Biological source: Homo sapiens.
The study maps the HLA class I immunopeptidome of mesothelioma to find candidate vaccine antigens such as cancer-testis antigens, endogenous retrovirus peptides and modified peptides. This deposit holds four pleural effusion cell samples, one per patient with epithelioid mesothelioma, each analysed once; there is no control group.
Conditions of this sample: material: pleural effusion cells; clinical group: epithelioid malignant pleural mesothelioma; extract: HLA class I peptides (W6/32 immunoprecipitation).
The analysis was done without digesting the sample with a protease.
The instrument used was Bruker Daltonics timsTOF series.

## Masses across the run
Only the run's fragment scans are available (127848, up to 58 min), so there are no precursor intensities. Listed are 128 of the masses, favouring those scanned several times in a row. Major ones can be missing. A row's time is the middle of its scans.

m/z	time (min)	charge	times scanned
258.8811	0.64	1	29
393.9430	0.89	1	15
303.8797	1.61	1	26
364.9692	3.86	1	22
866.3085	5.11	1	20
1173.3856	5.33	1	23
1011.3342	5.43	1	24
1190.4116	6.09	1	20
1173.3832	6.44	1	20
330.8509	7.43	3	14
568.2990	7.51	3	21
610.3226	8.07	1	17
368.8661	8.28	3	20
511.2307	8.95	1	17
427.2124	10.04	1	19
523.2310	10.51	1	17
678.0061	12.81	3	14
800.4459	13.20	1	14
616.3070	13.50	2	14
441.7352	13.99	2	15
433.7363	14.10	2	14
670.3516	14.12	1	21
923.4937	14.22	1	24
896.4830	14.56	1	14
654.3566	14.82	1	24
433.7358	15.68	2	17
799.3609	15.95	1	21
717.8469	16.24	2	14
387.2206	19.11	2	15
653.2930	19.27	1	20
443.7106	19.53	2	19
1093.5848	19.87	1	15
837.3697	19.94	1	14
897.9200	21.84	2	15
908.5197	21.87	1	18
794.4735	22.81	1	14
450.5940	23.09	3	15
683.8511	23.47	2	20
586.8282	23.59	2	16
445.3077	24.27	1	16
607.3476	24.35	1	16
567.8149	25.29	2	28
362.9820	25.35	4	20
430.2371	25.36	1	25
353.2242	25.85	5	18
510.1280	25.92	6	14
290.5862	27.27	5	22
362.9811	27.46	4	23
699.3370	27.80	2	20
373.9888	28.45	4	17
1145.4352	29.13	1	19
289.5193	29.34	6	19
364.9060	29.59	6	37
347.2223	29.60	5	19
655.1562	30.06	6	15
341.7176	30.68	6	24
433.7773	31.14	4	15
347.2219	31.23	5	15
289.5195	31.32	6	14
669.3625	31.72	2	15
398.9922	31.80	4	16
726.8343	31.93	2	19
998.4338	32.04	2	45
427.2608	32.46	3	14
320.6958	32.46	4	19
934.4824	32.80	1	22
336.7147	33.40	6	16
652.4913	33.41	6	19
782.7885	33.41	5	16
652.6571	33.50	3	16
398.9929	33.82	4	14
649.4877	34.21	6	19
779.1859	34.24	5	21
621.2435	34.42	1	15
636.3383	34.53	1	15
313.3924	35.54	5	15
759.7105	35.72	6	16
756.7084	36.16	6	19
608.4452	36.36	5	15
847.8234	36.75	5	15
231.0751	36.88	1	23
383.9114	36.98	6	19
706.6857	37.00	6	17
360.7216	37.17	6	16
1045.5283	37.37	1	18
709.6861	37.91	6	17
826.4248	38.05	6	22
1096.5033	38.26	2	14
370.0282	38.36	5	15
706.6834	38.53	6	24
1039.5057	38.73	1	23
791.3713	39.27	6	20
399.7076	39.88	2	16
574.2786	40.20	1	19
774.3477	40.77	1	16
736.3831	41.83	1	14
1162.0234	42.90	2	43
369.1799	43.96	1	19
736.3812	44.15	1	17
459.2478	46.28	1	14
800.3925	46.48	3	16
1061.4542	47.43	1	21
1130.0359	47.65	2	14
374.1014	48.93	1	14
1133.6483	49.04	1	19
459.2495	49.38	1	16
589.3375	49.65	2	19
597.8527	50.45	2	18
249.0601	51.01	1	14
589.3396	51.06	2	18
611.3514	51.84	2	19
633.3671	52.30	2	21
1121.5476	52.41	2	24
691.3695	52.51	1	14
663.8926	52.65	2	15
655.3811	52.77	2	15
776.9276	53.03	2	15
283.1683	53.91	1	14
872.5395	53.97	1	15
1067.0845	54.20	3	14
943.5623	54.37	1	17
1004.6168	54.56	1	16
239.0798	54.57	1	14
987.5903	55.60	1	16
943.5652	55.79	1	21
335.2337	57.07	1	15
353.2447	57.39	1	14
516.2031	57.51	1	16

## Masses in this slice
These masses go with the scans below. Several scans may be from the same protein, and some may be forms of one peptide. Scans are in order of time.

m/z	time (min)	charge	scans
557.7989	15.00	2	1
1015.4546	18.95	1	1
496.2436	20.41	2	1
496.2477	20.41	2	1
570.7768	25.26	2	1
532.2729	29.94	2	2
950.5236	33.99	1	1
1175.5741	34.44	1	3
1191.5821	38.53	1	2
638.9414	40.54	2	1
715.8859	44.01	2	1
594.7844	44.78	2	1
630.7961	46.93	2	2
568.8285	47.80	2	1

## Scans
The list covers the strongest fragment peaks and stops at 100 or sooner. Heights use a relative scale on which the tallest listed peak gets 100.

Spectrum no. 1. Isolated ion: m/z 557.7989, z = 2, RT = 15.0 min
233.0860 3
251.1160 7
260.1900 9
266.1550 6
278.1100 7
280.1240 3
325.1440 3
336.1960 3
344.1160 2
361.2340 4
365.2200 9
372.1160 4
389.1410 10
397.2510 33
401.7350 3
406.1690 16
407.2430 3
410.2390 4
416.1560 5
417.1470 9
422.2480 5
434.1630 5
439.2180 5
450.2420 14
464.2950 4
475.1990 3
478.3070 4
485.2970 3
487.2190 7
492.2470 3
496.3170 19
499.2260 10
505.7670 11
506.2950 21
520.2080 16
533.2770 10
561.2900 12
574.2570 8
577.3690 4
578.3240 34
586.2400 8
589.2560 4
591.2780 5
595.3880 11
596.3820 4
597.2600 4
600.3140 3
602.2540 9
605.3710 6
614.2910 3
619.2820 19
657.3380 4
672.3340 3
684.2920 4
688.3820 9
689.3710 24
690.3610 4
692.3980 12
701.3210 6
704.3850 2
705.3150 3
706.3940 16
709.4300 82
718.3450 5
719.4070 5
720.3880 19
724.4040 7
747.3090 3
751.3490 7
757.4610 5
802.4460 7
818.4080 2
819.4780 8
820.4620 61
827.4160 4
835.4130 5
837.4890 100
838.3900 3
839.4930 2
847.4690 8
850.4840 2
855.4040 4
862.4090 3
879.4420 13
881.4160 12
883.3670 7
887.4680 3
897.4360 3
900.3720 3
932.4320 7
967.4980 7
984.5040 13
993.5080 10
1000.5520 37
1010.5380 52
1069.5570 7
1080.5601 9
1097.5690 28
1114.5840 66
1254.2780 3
Peak labels: 260.1900 -> y2 | 266.1550 -> int(HK) | 278.1100 -> b2 | 336.1960 -> int(VVH) | 365.2200 -> int(VHK) | 389.1410 -> b3-NH3 | 397.2510 -> y3 | 406.1690 -> b3 | 450.2420 -> int(NVVH) | 464.2950 -> int(VVHK) | 478.3070 -> y4-H2O | 492.2470 -> b8²⁺ | 496.3170 -> y4 | 520.2080 -> b4 | 591.2780 -> a5 | 595.3880 -> y5 | 596.3820 -> y5+i | 602.2540 -> b5-NH3 | 619.2820 -> b5 | 690.3610 -> a6 | 692.3980 -> y6-NH3 | 701.3210 -> b6-NH3 | 709.4300 -> y6 | 718.3450 -> b6 | 820.4620 -> y7-NH3 | 827.4160 -> a7 | 837.4890 -> y7 | 838.3900 -> b7-NH3 | 855.4040 -> b7 | 1000.5520 -> y8 | 1114.5840 -> p
Shortlist:
- NYQNVVHKL [very high]
Source protein: Zinc finger MYM-type protein 4 (ZMYM4, Q5VZL5)

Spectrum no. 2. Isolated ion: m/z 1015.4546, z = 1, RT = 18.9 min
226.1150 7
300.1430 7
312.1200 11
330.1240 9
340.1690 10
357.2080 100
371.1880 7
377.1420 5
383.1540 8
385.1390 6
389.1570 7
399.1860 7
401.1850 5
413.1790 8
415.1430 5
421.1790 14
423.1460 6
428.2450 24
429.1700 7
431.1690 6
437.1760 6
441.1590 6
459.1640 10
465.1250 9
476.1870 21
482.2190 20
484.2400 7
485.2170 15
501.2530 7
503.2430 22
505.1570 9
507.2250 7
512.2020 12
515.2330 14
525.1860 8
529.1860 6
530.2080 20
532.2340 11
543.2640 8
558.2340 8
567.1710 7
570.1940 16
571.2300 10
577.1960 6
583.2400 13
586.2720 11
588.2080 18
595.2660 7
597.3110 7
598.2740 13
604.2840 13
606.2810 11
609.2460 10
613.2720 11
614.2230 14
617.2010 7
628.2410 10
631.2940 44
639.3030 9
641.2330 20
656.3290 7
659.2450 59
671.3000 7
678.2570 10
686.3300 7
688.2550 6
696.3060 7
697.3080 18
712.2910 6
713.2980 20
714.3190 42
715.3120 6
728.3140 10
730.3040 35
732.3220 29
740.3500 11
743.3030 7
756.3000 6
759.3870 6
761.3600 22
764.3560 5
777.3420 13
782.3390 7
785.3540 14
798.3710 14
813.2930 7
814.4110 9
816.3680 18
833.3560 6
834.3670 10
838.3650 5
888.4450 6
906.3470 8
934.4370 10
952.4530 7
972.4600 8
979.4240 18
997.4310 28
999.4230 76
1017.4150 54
Peak labels: 330.1240 -> b3 | 357.2080 -> y3 | 428.2450 -> y4 | 431.1690 -> a4 | 441.1590 -> b4-H2O | 459.1640 -> b4 | 570.1940 -> b5-H2O | 588.2080 -> b5 | 641.2330 -> b6-H2O | 659.2450 -> b6 | 686.3300 -> y6 | 740.3500 -> y7-NH3 | 756.3000 -> b7 | 997.4310 -> p-H2O
Shortlist:
- EEAEEAPQL [very high]
Source protein: Ras association domain-containing protein 4 (RASSF4, Q9H2L5)
Probable second peptide in the scan: SETALETTY, 1+, precursor 1014.46. Ions: 389.1570 -> b4 | 631.2940 -> b6 | 732.3220 -> b7 | 798.3710 -> y7

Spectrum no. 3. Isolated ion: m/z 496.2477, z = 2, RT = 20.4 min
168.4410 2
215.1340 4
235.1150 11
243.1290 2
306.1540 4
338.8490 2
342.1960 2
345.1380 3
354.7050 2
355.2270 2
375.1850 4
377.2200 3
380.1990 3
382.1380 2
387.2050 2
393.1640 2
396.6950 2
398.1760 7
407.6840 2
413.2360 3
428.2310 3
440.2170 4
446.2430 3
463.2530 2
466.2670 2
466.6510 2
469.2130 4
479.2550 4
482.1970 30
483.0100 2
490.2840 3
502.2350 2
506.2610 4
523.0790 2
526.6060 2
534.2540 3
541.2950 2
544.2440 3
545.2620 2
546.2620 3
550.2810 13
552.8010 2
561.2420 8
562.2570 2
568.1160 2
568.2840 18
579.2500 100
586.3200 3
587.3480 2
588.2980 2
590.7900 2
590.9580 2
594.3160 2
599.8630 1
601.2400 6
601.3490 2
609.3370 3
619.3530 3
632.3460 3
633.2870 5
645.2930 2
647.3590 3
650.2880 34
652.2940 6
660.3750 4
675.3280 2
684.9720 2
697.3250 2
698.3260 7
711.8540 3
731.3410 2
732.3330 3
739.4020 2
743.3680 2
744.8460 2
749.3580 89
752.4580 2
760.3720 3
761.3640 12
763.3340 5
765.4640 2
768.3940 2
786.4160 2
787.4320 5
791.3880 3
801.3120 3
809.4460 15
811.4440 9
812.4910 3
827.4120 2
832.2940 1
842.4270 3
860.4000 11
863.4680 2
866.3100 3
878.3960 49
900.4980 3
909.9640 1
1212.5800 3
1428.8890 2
Peak labels: 215.1340 -> a2 | 235.1150 -> int(PH) | 243.1290 -> b2 | 306.1540 -> int(APH) | 342.1960 -> b3 | 345.1380 -> y2 | 375.1850 -> y6²⁺ | 396.6950 -> b7-H2O²⁺ | 398.1760 -> int(PHY) | 413.2360 -> b4 | 469.2130 -> int(APHY) | 482.1970 -> y3 | 561.2420 -> y4-H2O | 579.2500 -> y4 | 619.3530 -> a6 | 647.3590 -> b6 | 650.2880 -> y5 | 749.3580 -> y6 | 860.4000 -> y7-H2O | 878.3960 -> y7
Shortlist:
- LEVAPHYY [very high]
Source protein: Pre-mRNA-splicing factor ATP-dependent RNA helicase DHX16 (DHX16, O60231)

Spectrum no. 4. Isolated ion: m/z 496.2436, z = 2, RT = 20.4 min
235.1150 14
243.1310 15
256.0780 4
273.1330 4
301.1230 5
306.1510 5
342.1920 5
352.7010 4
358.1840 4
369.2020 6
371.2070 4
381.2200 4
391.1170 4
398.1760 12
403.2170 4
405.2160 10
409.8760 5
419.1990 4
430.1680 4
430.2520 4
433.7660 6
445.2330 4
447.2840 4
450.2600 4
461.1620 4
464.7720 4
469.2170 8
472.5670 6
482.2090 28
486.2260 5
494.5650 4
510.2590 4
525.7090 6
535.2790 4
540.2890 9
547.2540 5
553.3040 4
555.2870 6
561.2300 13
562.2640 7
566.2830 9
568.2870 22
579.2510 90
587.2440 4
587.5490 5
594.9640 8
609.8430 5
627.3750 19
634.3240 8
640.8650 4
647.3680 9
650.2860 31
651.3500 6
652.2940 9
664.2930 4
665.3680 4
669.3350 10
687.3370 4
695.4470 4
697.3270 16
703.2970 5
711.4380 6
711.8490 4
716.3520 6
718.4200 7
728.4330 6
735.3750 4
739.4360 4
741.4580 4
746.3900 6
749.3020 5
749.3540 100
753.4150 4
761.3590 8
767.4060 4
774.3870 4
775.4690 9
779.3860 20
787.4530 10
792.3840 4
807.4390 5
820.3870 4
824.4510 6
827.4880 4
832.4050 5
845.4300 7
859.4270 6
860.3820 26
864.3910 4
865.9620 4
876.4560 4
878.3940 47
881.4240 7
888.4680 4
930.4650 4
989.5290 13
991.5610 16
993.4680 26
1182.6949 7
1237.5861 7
The same precursor as scan 3 and at about the same time. Shared peaks include that scan's b2, y4, y5, y6 and y7.
Peak labels: 243.1310 -> b2 | 306.1510 -> int(APH) | 398.1760 -> int(PHY) | 405.2160 -> int(VAPH) | 469.2170 -> int(APHY) | 579.2510 -> y4 | 650.2860 -> y5 | 749.3540 -> y6 | 860.3820 -> y7-H2O | 878.3940 -> y7
Shortlist:
- LEVAPHYY [very high]
Source protein: Pre-mRNA-splicing factor ATP-dependent RNA helicase DHX16 (DHX16, O60231)

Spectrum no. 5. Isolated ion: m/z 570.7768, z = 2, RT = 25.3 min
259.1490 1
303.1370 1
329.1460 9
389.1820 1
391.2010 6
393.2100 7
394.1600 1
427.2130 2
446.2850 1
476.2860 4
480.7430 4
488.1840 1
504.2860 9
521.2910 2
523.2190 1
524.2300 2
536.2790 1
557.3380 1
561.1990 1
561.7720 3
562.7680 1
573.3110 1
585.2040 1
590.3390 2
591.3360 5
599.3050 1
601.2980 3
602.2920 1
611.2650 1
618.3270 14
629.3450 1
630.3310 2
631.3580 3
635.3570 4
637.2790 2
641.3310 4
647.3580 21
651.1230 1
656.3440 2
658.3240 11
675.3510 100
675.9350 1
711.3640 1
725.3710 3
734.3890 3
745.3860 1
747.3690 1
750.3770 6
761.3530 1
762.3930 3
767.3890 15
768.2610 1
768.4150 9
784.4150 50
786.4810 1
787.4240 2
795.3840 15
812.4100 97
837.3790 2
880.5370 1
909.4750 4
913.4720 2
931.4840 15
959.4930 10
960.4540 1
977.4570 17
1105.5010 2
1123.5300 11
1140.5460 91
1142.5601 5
Peak labels: 329.1460 -> y2 | 391.2010 -> b3 | 476.2860 -> a4 | 504.2860 -> b4 | 523.2190 -> y4 | 561.7720 -> p-H2O²⁺ | 590.3390 -> a5 | 601.2980 -> b5-NH3 | 602.2920 -> b5-NH3+i | 618.3270 -> b5 | 637.2790 -> y5 | 647.3580 -> a6 | 658.3240 -> b6-NH3 | 675.3510 -> b6 | 784.4150 -> a7 | 795.3840 -> b7-NH3 | 812.4100 -> b7 | 837.3790 -> y7 | 931.4840 -> a8 | 959.4930 -> b8 | 1140.5460 -> p
Shortlist:
- RFSINGHFY [very high]
Source protein: Ras association domain-containing protein 4 (RASSF4, Q9H2L5) (or a close relative)

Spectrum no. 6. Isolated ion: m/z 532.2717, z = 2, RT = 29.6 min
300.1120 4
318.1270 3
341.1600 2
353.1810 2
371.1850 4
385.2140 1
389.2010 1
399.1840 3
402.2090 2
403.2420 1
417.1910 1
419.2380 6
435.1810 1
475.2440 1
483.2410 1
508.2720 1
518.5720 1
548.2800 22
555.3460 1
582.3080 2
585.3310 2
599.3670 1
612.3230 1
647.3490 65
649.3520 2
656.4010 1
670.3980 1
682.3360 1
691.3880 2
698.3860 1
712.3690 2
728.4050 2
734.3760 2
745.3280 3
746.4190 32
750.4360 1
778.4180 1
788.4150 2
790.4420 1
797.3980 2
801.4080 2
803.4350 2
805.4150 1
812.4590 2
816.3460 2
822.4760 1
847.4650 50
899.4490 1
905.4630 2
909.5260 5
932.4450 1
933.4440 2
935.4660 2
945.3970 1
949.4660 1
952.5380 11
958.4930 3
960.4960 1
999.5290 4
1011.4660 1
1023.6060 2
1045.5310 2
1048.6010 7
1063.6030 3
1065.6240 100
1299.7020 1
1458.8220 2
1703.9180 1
Peak labels: 300.1120 -> b3-H2O | 318.1270 -> b3 | 385.2140 -> int(VER) | 389.2010 -> a4 | 399.1840 -> b4-H2O | 402.2090 -> y3-NH3 | 417.1910 -> b4 | 419.2380 -> y3 | 548.2800 -> y4 | 647.3490 -> y5 | 728.4050 -> y6-H2O | 746.4190 -> y6 | 801.4080 -> b7 | 847.4650 -> y7 | 932.4450 -> b8 | 958.4930 -> y8-H2O
Shortlist:
- SETVVERML [very high]
Source protein: Plexin-B2 (PLXNB2, O15031)

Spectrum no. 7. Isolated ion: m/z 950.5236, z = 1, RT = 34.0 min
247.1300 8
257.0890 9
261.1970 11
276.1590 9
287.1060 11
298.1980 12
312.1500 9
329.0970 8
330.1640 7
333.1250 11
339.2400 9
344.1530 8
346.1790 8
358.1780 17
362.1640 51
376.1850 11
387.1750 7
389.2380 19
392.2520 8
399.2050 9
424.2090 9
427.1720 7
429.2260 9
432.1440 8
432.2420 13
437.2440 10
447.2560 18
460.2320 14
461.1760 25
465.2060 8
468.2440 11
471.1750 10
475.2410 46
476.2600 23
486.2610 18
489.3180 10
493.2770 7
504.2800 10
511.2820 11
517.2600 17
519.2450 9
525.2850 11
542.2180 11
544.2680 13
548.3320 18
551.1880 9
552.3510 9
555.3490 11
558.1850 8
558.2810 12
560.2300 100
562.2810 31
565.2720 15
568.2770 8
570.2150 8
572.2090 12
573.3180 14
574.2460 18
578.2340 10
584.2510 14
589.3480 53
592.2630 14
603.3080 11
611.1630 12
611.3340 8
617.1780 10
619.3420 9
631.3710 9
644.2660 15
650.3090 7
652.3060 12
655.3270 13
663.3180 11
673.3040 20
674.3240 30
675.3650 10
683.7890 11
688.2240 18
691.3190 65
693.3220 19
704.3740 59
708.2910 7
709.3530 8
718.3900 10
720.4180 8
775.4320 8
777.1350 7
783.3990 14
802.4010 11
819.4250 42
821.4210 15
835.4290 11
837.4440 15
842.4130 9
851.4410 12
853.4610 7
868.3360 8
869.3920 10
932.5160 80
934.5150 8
Peak labels: 312.1500 -> int(LSE-H2O) | 330.1640 -> int(LSE) | 362.1640 -> b3 | 376.1850 -> int(FDL) | 389.2380 -> y3 | 447.2560 -> a4 | 475.2410 -> b4 | 476.2600 -> y4 | 544.2680 -> b5-H2O | 562.2810 -> b5 | 589.3480 -> y5 | 663.3180 -> a6 | 673.3040 -> b6-H2O | 691.3190 -> b6 | 704.3740 -> y6 | 802.4010 -> b7-NH3 | 819.4250 -> b7 | 851.4410 -> y7 | 932.5160 -> p-H2O
Shortlist:
- VFDLSEKL [high]
Source protein: COP9 signalosome complex subunit 5 (COPS5, Q92905)

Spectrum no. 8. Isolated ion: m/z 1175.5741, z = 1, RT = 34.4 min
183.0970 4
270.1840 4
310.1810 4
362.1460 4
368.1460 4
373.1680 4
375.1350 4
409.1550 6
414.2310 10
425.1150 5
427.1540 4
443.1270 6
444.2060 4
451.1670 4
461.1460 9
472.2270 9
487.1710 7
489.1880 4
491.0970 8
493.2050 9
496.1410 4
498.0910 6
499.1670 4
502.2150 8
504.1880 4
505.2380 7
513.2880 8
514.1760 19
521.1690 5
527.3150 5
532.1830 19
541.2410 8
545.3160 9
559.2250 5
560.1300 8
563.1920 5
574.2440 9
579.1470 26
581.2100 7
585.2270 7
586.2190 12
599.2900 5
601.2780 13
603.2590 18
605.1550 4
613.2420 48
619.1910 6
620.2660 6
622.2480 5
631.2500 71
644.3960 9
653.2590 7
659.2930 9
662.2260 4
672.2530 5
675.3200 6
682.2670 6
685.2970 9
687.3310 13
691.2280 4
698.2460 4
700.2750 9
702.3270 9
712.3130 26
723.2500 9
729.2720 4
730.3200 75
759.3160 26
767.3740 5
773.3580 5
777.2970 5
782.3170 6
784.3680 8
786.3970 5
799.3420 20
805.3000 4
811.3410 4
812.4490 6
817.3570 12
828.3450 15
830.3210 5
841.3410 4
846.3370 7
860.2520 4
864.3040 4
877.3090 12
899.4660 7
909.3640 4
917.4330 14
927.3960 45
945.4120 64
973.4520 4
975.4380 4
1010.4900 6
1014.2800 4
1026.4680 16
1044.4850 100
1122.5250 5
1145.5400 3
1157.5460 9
Peak labels: 270.1840 -> int(AVV) | 373.1680 -> int(SDAV) | 414.2310 -> int(VVSQ) | 461.1460 -> b4 | 504.1880 -> a5 | 514.1760 -> b5-H2O | 527.3150 -> y5-H2O | 532.1830 -> b5 | 545.3160 -> y5 | 603.2590 -> a6 | 613.2420 -> b6-H2O | 631.2500 -> b6 | 644.3960 -> y6 | 702.3270 -> a7 | 712.3130 -> b7-H2O | 730.3200 -> b7 | 799.3420 -> b8-H2O | 812.4490 -> y8-H2O | 817.3570 -> b8 | 899.4660 -> y9-H2O | 927.3960 -> b9-H2O | 945.4120 -> b9 | 1026.4680 -> b10-H2O | 1044.4850 -> b10 | 1157.5460 -> p-H2O
Shortlist:
- EESDAVVSQVL [very high]
Source protein: Charged multivesicular body protein 2a (CHMP2A, O43633)

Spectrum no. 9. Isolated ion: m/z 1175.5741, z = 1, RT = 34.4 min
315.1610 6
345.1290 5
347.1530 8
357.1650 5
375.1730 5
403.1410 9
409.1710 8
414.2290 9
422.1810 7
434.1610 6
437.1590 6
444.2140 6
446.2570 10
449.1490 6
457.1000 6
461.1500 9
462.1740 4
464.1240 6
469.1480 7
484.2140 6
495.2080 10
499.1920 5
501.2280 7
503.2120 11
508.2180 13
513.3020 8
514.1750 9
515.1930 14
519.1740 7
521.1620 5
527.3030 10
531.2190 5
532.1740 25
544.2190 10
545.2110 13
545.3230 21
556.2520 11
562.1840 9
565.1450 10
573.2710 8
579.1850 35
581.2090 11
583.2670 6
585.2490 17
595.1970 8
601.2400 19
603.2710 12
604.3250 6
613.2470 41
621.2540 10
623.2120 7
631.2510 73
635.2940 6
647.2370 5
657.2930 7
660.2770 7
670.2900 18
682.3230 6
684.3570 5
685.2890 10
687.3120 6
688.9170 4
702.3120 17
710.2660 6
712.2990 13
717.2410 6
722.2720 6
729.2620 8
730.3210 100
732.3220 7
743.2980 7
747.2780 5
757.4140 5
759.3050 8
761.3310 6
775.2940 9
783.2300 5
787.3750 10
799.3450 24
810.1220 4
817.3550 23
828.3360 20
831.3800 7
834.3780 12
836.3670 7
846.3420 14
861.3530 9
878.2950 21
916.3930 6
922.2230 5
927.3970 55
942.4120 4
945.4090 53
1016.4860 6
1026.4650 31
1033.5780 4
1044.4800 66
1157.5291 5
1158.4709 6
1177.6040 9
Same precursor as scan 8 and at about the same time. Shared peaks include scan 8's b4, b5, b6, b7, b8, b9, b10 and y5.
Peak labels: 315.1610 -> int(VSQ) | 403.1410 -> int(ESDA) | 414.2290 -> int(VVSQ) | 446.2570 -> y4 | 461.1500 -> b4 | 514.1750 -> b5-H2O | 532.1740 -> b5 | 545.3230 -> y5 | 613.2470 -> b6-H2O | 631.2510 -> b6 | 712.2990 -> b7-H2O | 730.3210 -> b7 | 799.3450 -> b8-H2O | 817.3550 -> b8 | 927.3970 -> b9-H2O | 945.4090 -> b9 | 1016.4860 -> a10 | 1026.4650 -> b10-H2O | 1044.4800 -> b10
Shortlist:
- EESDAVVSQVL [very high]
Source protein: Charged multivesicular body protein 2a (CHMP2A, O43633)

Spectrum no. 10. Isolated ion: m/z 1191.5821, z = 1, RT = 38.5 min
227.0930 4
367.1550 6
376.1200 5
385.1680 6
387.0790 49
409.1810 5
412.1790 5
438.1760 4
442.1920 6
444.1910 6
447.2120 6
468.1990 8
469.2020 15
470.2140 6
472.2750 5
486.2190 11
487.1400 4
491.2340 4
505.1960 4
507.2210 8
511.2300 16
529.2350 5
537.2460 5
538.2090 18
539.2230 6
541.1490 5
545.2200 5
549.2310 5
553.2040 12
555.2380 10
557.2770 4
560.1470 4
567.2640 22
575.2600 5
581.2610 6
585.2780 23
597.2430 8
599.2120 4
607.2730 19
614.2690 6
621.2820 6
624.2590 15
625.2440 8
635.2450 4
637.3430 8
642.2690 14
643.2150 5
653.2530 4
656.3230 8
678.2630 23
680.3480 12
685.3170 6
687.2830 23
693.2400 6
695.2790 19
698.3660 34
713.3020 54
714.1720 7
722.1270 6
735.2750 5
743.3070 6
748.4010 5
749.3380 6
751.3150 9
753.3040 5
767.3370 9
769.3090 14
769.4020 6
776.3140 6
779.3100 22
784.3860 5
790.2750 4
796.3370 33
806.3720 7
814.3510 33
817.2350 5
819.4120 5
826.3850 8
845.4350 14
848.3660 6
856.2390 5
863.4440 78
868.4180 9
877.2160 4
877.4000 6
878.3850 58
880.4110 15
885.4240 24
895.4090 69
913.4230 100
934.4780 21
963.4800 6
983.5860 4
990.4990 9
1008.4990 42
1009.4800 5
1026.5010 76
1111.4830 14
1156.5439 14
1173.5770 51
Peak labels: 385.1680 -> int(APES) | 486.2190 -> int(PESAT) | 538.2090 -> b5-NH3 | 555.2380 -> b5 | 585.2780 -> int(PESATV) | 614.2690 -> a6 | 624.2590 -> b6-H2O | 625.2440 -> b6-NH3 | 637.3430 -> y6 | 642.2690 -> b6 | 685.3170 -> a7 | 713.3020 -> b7 | 796.3370 -> b8-H2O | 814.3510 -> b8 | 845.4350 -> y8-H2O | 863.4440 -> y8 | 885.4240 -> a9 | 895.4090 -> b9-H2O | 913.4230 -> b9 | 934.4780 -> y9 | 1008.4990 -> b10-H2O | 1009.4800 -> b10-NH3 | 1026.5010 -> b10 | 1173.5770 -> p-H2O
Shortlist:
- QEAPESATVIF [very high]
Source protein: Tyrosyl-DNA phosphodiesterase 2 (TDP2, O95551)

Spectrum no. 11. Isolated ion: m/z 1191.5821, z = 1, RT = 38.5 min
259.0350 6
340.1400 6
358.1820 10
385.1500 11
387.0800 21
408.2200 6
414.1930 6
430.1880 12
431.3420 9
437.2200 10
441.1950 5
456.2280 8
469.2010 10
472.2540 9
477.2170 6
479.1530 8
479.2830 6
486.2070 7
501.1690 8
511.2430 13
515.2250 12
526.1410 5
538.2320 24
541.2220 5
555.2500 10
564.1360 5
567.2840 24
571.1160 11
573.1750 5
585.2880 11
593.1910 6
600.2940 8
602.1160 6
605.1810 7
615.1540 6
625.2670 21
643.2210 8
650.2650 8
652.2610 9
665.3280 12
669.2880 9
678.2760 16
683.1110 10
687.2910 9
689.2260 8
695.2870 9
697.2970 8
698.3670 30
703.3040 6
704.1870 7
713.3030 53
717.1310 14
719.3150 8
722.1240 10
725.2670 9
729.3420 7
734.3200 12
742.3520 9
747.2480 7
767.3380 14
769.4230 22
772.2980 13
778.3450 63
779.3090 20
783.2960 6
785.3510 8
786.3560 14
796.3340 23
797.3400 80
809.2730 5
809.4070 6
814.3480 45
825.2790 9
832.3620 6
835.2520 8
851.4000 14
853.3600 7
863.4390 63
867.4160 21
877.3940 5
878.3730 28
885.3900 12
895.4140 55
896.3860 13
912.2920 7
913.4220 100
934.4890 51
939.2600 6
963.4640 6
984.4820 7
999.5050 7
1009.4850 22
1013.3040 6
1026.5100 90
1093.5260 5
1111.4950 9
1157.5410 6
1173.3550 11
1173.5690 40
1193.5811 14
Same precursor as scan 10 and at about the same time. Shared peaks include scan 10's b5, b7, b8, b9, b10, y8 and y9.
Peak labels: 479.2830 -> y4 | 555.2500 -> b5 | 585.2880 -> int(PESATV) | 695.2870 -> b7-H2O | 713.3030 -> b7 | 786.3560 -> a8 | 796.3340 -> b8-H2O | 797.3400 -> b8-NH3 | 814.3480 -> b8 | 863.4390 -> y8 | 895.4140 -> b9-H2O | 896.3860 -> b9-NH3 | 913.4220 -> b9 | 934.4890 -> y9 | 1009.4850 -> b10-NH3 | 1026.5100 -> b10 | 1173.5690 -> p-H2O
Shortlist:
- QEAPESATVIF [very high]
Source protein: Tyrosyl-DNA phosphodiesterase 2 (TDP2, O95551)

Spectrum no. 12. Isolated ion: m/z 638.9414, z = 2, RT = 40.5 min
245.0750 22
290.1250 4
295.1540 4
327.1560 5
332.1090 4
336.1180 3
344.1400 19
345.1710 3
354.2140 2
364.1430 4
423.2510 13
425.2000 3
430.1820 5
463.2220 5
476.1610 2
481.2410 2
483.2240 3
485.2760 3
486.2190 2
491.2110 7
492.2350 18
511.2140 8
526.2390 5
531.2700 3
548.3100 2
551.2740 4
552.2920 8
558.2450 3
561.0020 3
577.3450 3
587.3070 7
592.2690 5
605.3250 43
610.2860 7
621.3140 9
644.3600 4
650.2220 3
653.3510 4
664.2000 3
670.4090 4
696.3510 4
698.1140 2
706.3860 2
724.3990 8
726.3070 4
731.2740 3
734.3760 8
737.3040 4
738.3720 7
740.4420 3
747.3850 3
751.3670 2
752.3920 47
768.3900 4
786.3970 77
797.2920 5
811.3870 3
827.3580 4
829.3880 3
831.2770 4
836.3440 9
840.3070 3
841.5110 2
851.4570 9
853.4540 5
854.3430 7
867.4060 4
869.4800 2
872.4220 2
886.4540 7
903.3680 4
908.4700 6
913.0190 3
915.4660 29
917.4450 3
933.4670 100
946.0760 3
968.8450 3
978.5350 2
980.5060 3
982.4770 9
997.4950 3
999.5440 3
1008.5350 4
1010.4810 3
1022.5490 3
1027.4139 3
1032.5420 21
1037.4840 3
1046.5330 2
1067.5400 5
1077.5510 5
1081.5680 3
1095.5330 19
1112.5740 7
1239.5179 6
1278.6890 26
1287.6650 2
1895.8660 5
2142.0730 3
Peak labels: -
Shortlist: unidentified
Several fragments fit a peptide of similar m/z: DEVFFSEKIY, 2+, precursor 638.80. Ions: 245.0750 -> b2 | 344.1400 -> b3 | 491.2110 -> b4 | 786.3970 -> y6 | 933.4670 -> y7 | 1032.5420 -> y8 | 1095.5330 -> b9

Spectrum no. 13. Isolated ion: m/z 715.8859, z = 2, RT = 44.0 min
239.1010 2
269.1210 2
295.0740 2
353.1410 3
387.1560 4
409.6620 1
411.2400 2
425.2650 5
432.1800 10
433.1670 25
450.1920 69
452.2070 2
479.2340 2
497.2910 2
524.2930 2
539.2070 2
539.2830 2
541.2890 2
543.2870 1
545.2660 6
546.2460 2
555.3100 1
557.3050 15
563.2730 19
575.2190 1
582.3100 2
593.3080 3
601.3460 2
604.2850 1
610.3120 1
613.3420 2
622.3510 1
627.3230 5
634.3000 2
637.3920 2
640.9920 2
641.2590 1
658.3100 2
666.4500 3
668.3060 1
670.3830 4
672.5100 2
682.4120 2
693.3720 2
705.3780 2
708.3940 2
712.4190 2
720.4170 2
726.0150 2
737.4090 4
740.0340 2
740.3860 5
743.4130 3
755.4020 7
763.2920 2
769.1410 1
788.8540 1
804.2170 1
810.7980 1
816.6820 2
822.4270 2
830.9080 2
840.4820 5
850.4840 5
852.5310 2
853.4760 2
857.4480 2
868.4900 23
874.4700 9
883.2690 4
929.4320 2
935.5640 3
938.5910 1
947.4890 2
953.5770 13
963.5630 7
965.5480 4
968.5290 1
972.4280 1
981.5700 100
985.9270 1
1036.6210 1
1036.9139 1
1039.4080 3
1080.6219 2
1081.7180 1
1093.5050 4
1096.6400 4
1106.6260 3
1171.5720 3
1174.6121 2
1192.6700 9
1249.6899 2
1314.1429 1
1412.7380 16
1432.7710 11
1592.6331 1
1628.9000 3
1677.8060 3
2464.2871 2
Peak labels: 239.1010 -> y2 | 269.1210 -> int(PNG) | 353.1410 -> y3 | 411.2400 -> b3-NH3 | 432.1800 -> y4-H2O | 433.1670 -> y4-NH3 | 450.1920 -> y4 | 539.2830 -> b4-H2O | 546.2460 -> y5-NH3 | 557.3050 -> b4 | 563.2730 -> y5 | 737.4090 -> b6-H2O | 755.4020 -> b6 | 840.4820 -> a7 | 850.4840 -> b7-H2O | 857.4480 -> y8-NH3 | 868.4900 -> b7 | 874.4700 -> y8 | 953.5770 -> a8 | 963.5630 -> b8-H2O | 981.5700 -> b8 | 1171.5720 -> y10-H2O | 1192.6700 -> b10 | 1249.6899 -> b11
Shortlist:
- KIWEPTILPNGY [very high]
Source protein: Zinc finger MYM-type protein 4 (ZMYM4, Q5VZL5)

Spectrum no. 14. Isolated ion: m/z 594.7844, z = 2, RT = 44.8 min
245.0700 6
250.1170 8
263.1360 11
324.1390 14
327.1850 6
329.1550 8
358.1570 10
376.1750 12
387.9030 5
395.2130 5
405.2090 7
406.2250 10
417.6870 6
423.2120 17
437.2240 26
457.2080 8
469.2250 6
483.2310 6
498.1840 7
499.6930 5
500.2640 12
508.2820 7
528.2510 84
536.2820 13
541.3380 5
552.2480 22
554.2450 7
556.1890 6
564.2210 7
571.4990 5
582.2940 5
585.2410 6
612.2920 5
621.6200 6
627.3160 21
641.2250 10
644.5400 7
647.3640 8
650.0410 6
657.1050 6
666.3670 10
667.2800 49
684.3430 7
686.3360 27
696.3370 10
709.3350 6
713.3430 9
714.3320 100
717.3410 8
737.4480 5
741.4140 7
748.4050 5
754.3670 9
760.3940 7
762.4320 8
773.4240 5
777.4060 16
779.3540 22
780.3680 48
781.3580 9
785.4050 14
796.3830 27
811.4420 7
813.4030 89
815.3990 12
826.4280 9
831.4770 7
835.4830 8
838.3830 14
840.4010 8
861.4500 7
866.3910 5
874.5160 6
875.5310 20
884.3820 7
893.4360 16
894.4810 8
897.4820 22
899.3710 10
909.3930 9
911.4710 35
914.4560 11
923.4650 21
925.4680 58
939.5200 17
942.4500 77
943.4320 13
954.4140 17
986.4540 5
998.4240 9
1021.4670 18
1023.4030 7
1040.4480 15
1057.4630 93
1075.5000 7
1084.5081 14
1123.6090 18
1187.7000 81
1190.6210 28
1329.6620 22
Peak labels: 250.1170 -> a2 | 358.1570 -> y3-H2O | 376.1750 -> y3 | 423.2120 -> int(HWV) | 437.2240 -> int(IHW) | 500.2640 -> a4 | 528.2510 -> b4 | 552.2480 -> int(HWVE) | 686.3360 -> a5 | 696.3370 -> b5-H2O | 714.3320 -> b5 | 780.3680 -> y6-H2O | 781.3580 -> y6-H2O+i | 785.4050 -> a6 | 796.3830 -> b6-NH3 | 813.4030 -> b6 | 893.4360 -> y7-H2O | 911.4710 -> y7 | 914.4560 -> a7 | 942.4500 -> b7 | 1040.4480 -> b8-NH3 | 1057.4630 -> b8
Shortlist:
- NYIHWVEDL [very high]
Source protein: RNA N(6)-adenosine-methyltransferase METTL16 (METTL16, Q86W50)

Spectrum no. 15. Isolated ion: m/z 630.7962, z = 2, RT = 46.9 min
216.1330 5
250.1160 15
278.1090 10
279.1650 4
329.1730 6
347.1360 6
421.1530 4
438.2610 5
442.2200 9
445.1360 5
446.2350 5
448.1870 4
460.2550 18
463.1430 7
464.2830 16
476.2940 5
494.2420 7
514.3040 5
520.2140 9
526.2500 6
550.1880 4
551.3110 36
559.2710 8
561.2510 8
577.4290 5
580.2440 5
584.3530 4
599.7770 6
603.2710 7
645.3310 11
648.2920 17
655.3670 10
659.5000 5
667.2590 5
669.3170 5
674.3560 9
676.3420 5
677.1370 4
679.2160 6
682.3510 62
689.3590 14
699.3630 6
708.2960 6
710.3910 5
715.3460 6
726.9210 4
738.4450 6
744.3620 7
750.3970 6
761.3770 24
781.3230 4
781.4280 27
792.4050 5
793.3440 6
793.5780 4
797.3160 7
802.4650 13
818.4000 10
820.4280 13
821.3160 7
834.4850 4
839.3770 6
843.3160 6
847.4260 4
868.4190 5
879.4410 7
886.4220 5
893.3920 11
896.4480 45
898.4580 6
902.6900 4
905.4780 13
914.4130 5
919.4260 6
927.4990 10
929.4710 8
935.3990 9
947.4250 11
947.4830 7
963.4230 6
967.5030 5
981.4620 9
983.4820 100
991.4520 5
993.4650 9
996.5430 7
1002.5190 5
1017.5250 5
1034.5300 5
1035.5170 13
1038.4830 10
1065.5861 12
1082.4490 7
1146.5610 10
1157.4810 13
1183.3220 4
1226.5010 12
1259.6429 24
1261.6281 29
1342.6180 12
Peak labels: 250.1160 -> a2 | 278.1090 -> b2 | 347.1360 -> b3-H2O | 446.2350 -> int(VMSK) | 460.2550 -> int(MSKL) | 463.1430 -> b4-NH3 | 464.2830 -> y4 | 551.3110 -> y5 | 682.3510 -> y6 | 781.4280 -> y7 | 797.3160 -> b7 | 879.4410 -> y8-NH3 | 896.4480 -> y8 | 983.4820 -> y9 | 1038.4830 -> b9 | 1146.5610 -> y10
Shortlist:
- NYSDVMSKLGF [very high]
Source protein: DNA polymerase zeta catalytic subunit (REV3L, O60673)

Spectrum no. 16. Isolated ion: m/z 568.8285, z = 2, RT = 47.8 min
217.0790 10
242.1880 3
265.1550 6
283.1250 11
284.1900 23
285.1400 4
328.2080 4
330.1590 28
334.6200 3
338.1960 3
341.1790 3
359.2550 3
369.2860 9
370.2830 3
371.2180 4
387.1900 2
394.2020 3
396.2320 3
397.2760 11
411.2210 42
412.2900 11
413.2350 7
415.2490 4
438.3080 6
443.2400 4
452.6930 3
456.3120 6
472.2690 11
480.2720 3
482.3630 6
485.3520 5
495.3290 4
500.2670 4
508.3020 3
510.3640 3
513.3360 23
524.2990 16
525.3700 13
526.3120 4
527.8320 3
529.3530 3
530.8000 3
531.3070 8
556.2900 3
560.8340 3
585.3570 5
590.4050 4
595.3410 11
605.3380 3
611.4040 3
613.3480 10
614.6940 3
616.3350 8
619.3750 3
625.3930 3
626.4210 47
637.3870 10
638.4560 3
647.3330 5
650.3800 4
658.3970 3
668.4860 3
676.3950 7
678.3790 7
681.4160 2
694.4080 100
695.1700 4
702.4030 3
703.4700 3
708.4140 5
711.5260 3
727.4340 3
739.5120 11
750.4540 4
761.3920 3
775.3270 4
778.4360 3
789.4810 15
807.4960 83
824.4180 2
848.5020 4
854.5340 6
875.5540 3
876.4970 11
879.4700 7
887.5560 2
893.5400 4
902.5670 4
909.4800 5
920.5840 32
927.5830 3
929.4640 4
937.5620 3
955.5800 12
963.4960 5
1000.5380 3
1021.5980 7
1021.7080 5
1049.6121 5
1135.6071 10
Peak labels: 217.0790 -> b2 | 242.1880 -> int(LK) | 283.1250 -> y2 | 284.1900 -> int(LLG) | 330.1590 -> b3 | 394.2020 -> y3-NH3 | 397.2760 -> int(LLGL) | 411.2210 -> y3 | 412.2900 -> int(GLLK) | 413.2350 -> int(ELLG) | 415.2490 -> a4 | 443.2400 -> b4 | 456.3120 -> int(LLKT) | 472.2690 -> a5 | 500.2670 -> b5 | 524.2990 -> y4 | 585.3570 -> a6 | 595.3410 -> b6-H2O | 613.3480 -> b6 | 619.3750 -> y5-H2O | 637.3870 -> y5 | 676.3950 -> y6-H2O | 694.4080 -> y6 | 708.4140 -> b7-H2O | 789.4810 -> y7-H2O | 807.4960 -> y7 | 854.5340 -> b8 | 902.5670 -> y8-H2O | 920.5840 -> y8 | 927.5830 -> a9 | 937.5620 -> b9-H2O | 955.5800 -> b9 | 1049.6121 -> y9
Shortlist:
- SELLGLLKTY [very high]
Source protein: Ras association domain-containing protein 4 (RASSF4, Q9H2L5)

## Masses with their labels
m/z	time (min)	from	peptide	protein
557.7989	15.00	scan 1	NYQNVVHKL	ZMYM4
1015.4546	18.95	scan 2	EEAEEAPQL	RASSF4
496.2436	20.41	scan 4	LEVAPHYY	DHX16
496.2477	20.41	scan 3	LEVAPHYY	DHX16
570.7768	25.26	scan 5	RFSINGHFY	RASSF4 (or a close relative)
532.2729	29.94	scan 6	SETVVERML	PLXNB2
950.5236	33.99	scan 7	VFDLSEKL	COPS5
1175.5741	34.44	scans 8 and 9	EESDAVVSQVL	CHMP2A
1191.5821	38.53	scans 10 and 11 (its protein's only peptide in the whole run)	QEAPESATVIF	TDP2 (rests on one peptide)
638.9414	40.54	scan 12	not assigned	-
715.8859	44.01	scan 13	KIWEPTILPNGY	ZMYM4
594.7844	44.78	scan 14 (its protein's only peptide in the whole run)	NYIHWVEDL	METTL16 (rests on one peptide)
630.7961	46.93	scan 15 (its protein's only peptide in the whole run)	NYSDVMSKLGF	REV3L (rests on one peptide)
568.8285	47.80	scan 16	SELLGLLKTY	RASSF4

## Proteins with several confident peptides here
- Scans 1 and 13: 2 peptides of Zinc finger MYM-type protein 4 (ZMYM4, Q5VZL5). These scans cover residues 458-466 and 1344-1355 of its 1548 residues.
- Scans 2, 5 and 16: 3 peptides of Ras association domain-containing protein 4 (RASSF4, Q9H2L5). These scans cover residues 22-31, 128-136 and 166-174 of its 321 residues. 1 of the peptides could also come from a close relative.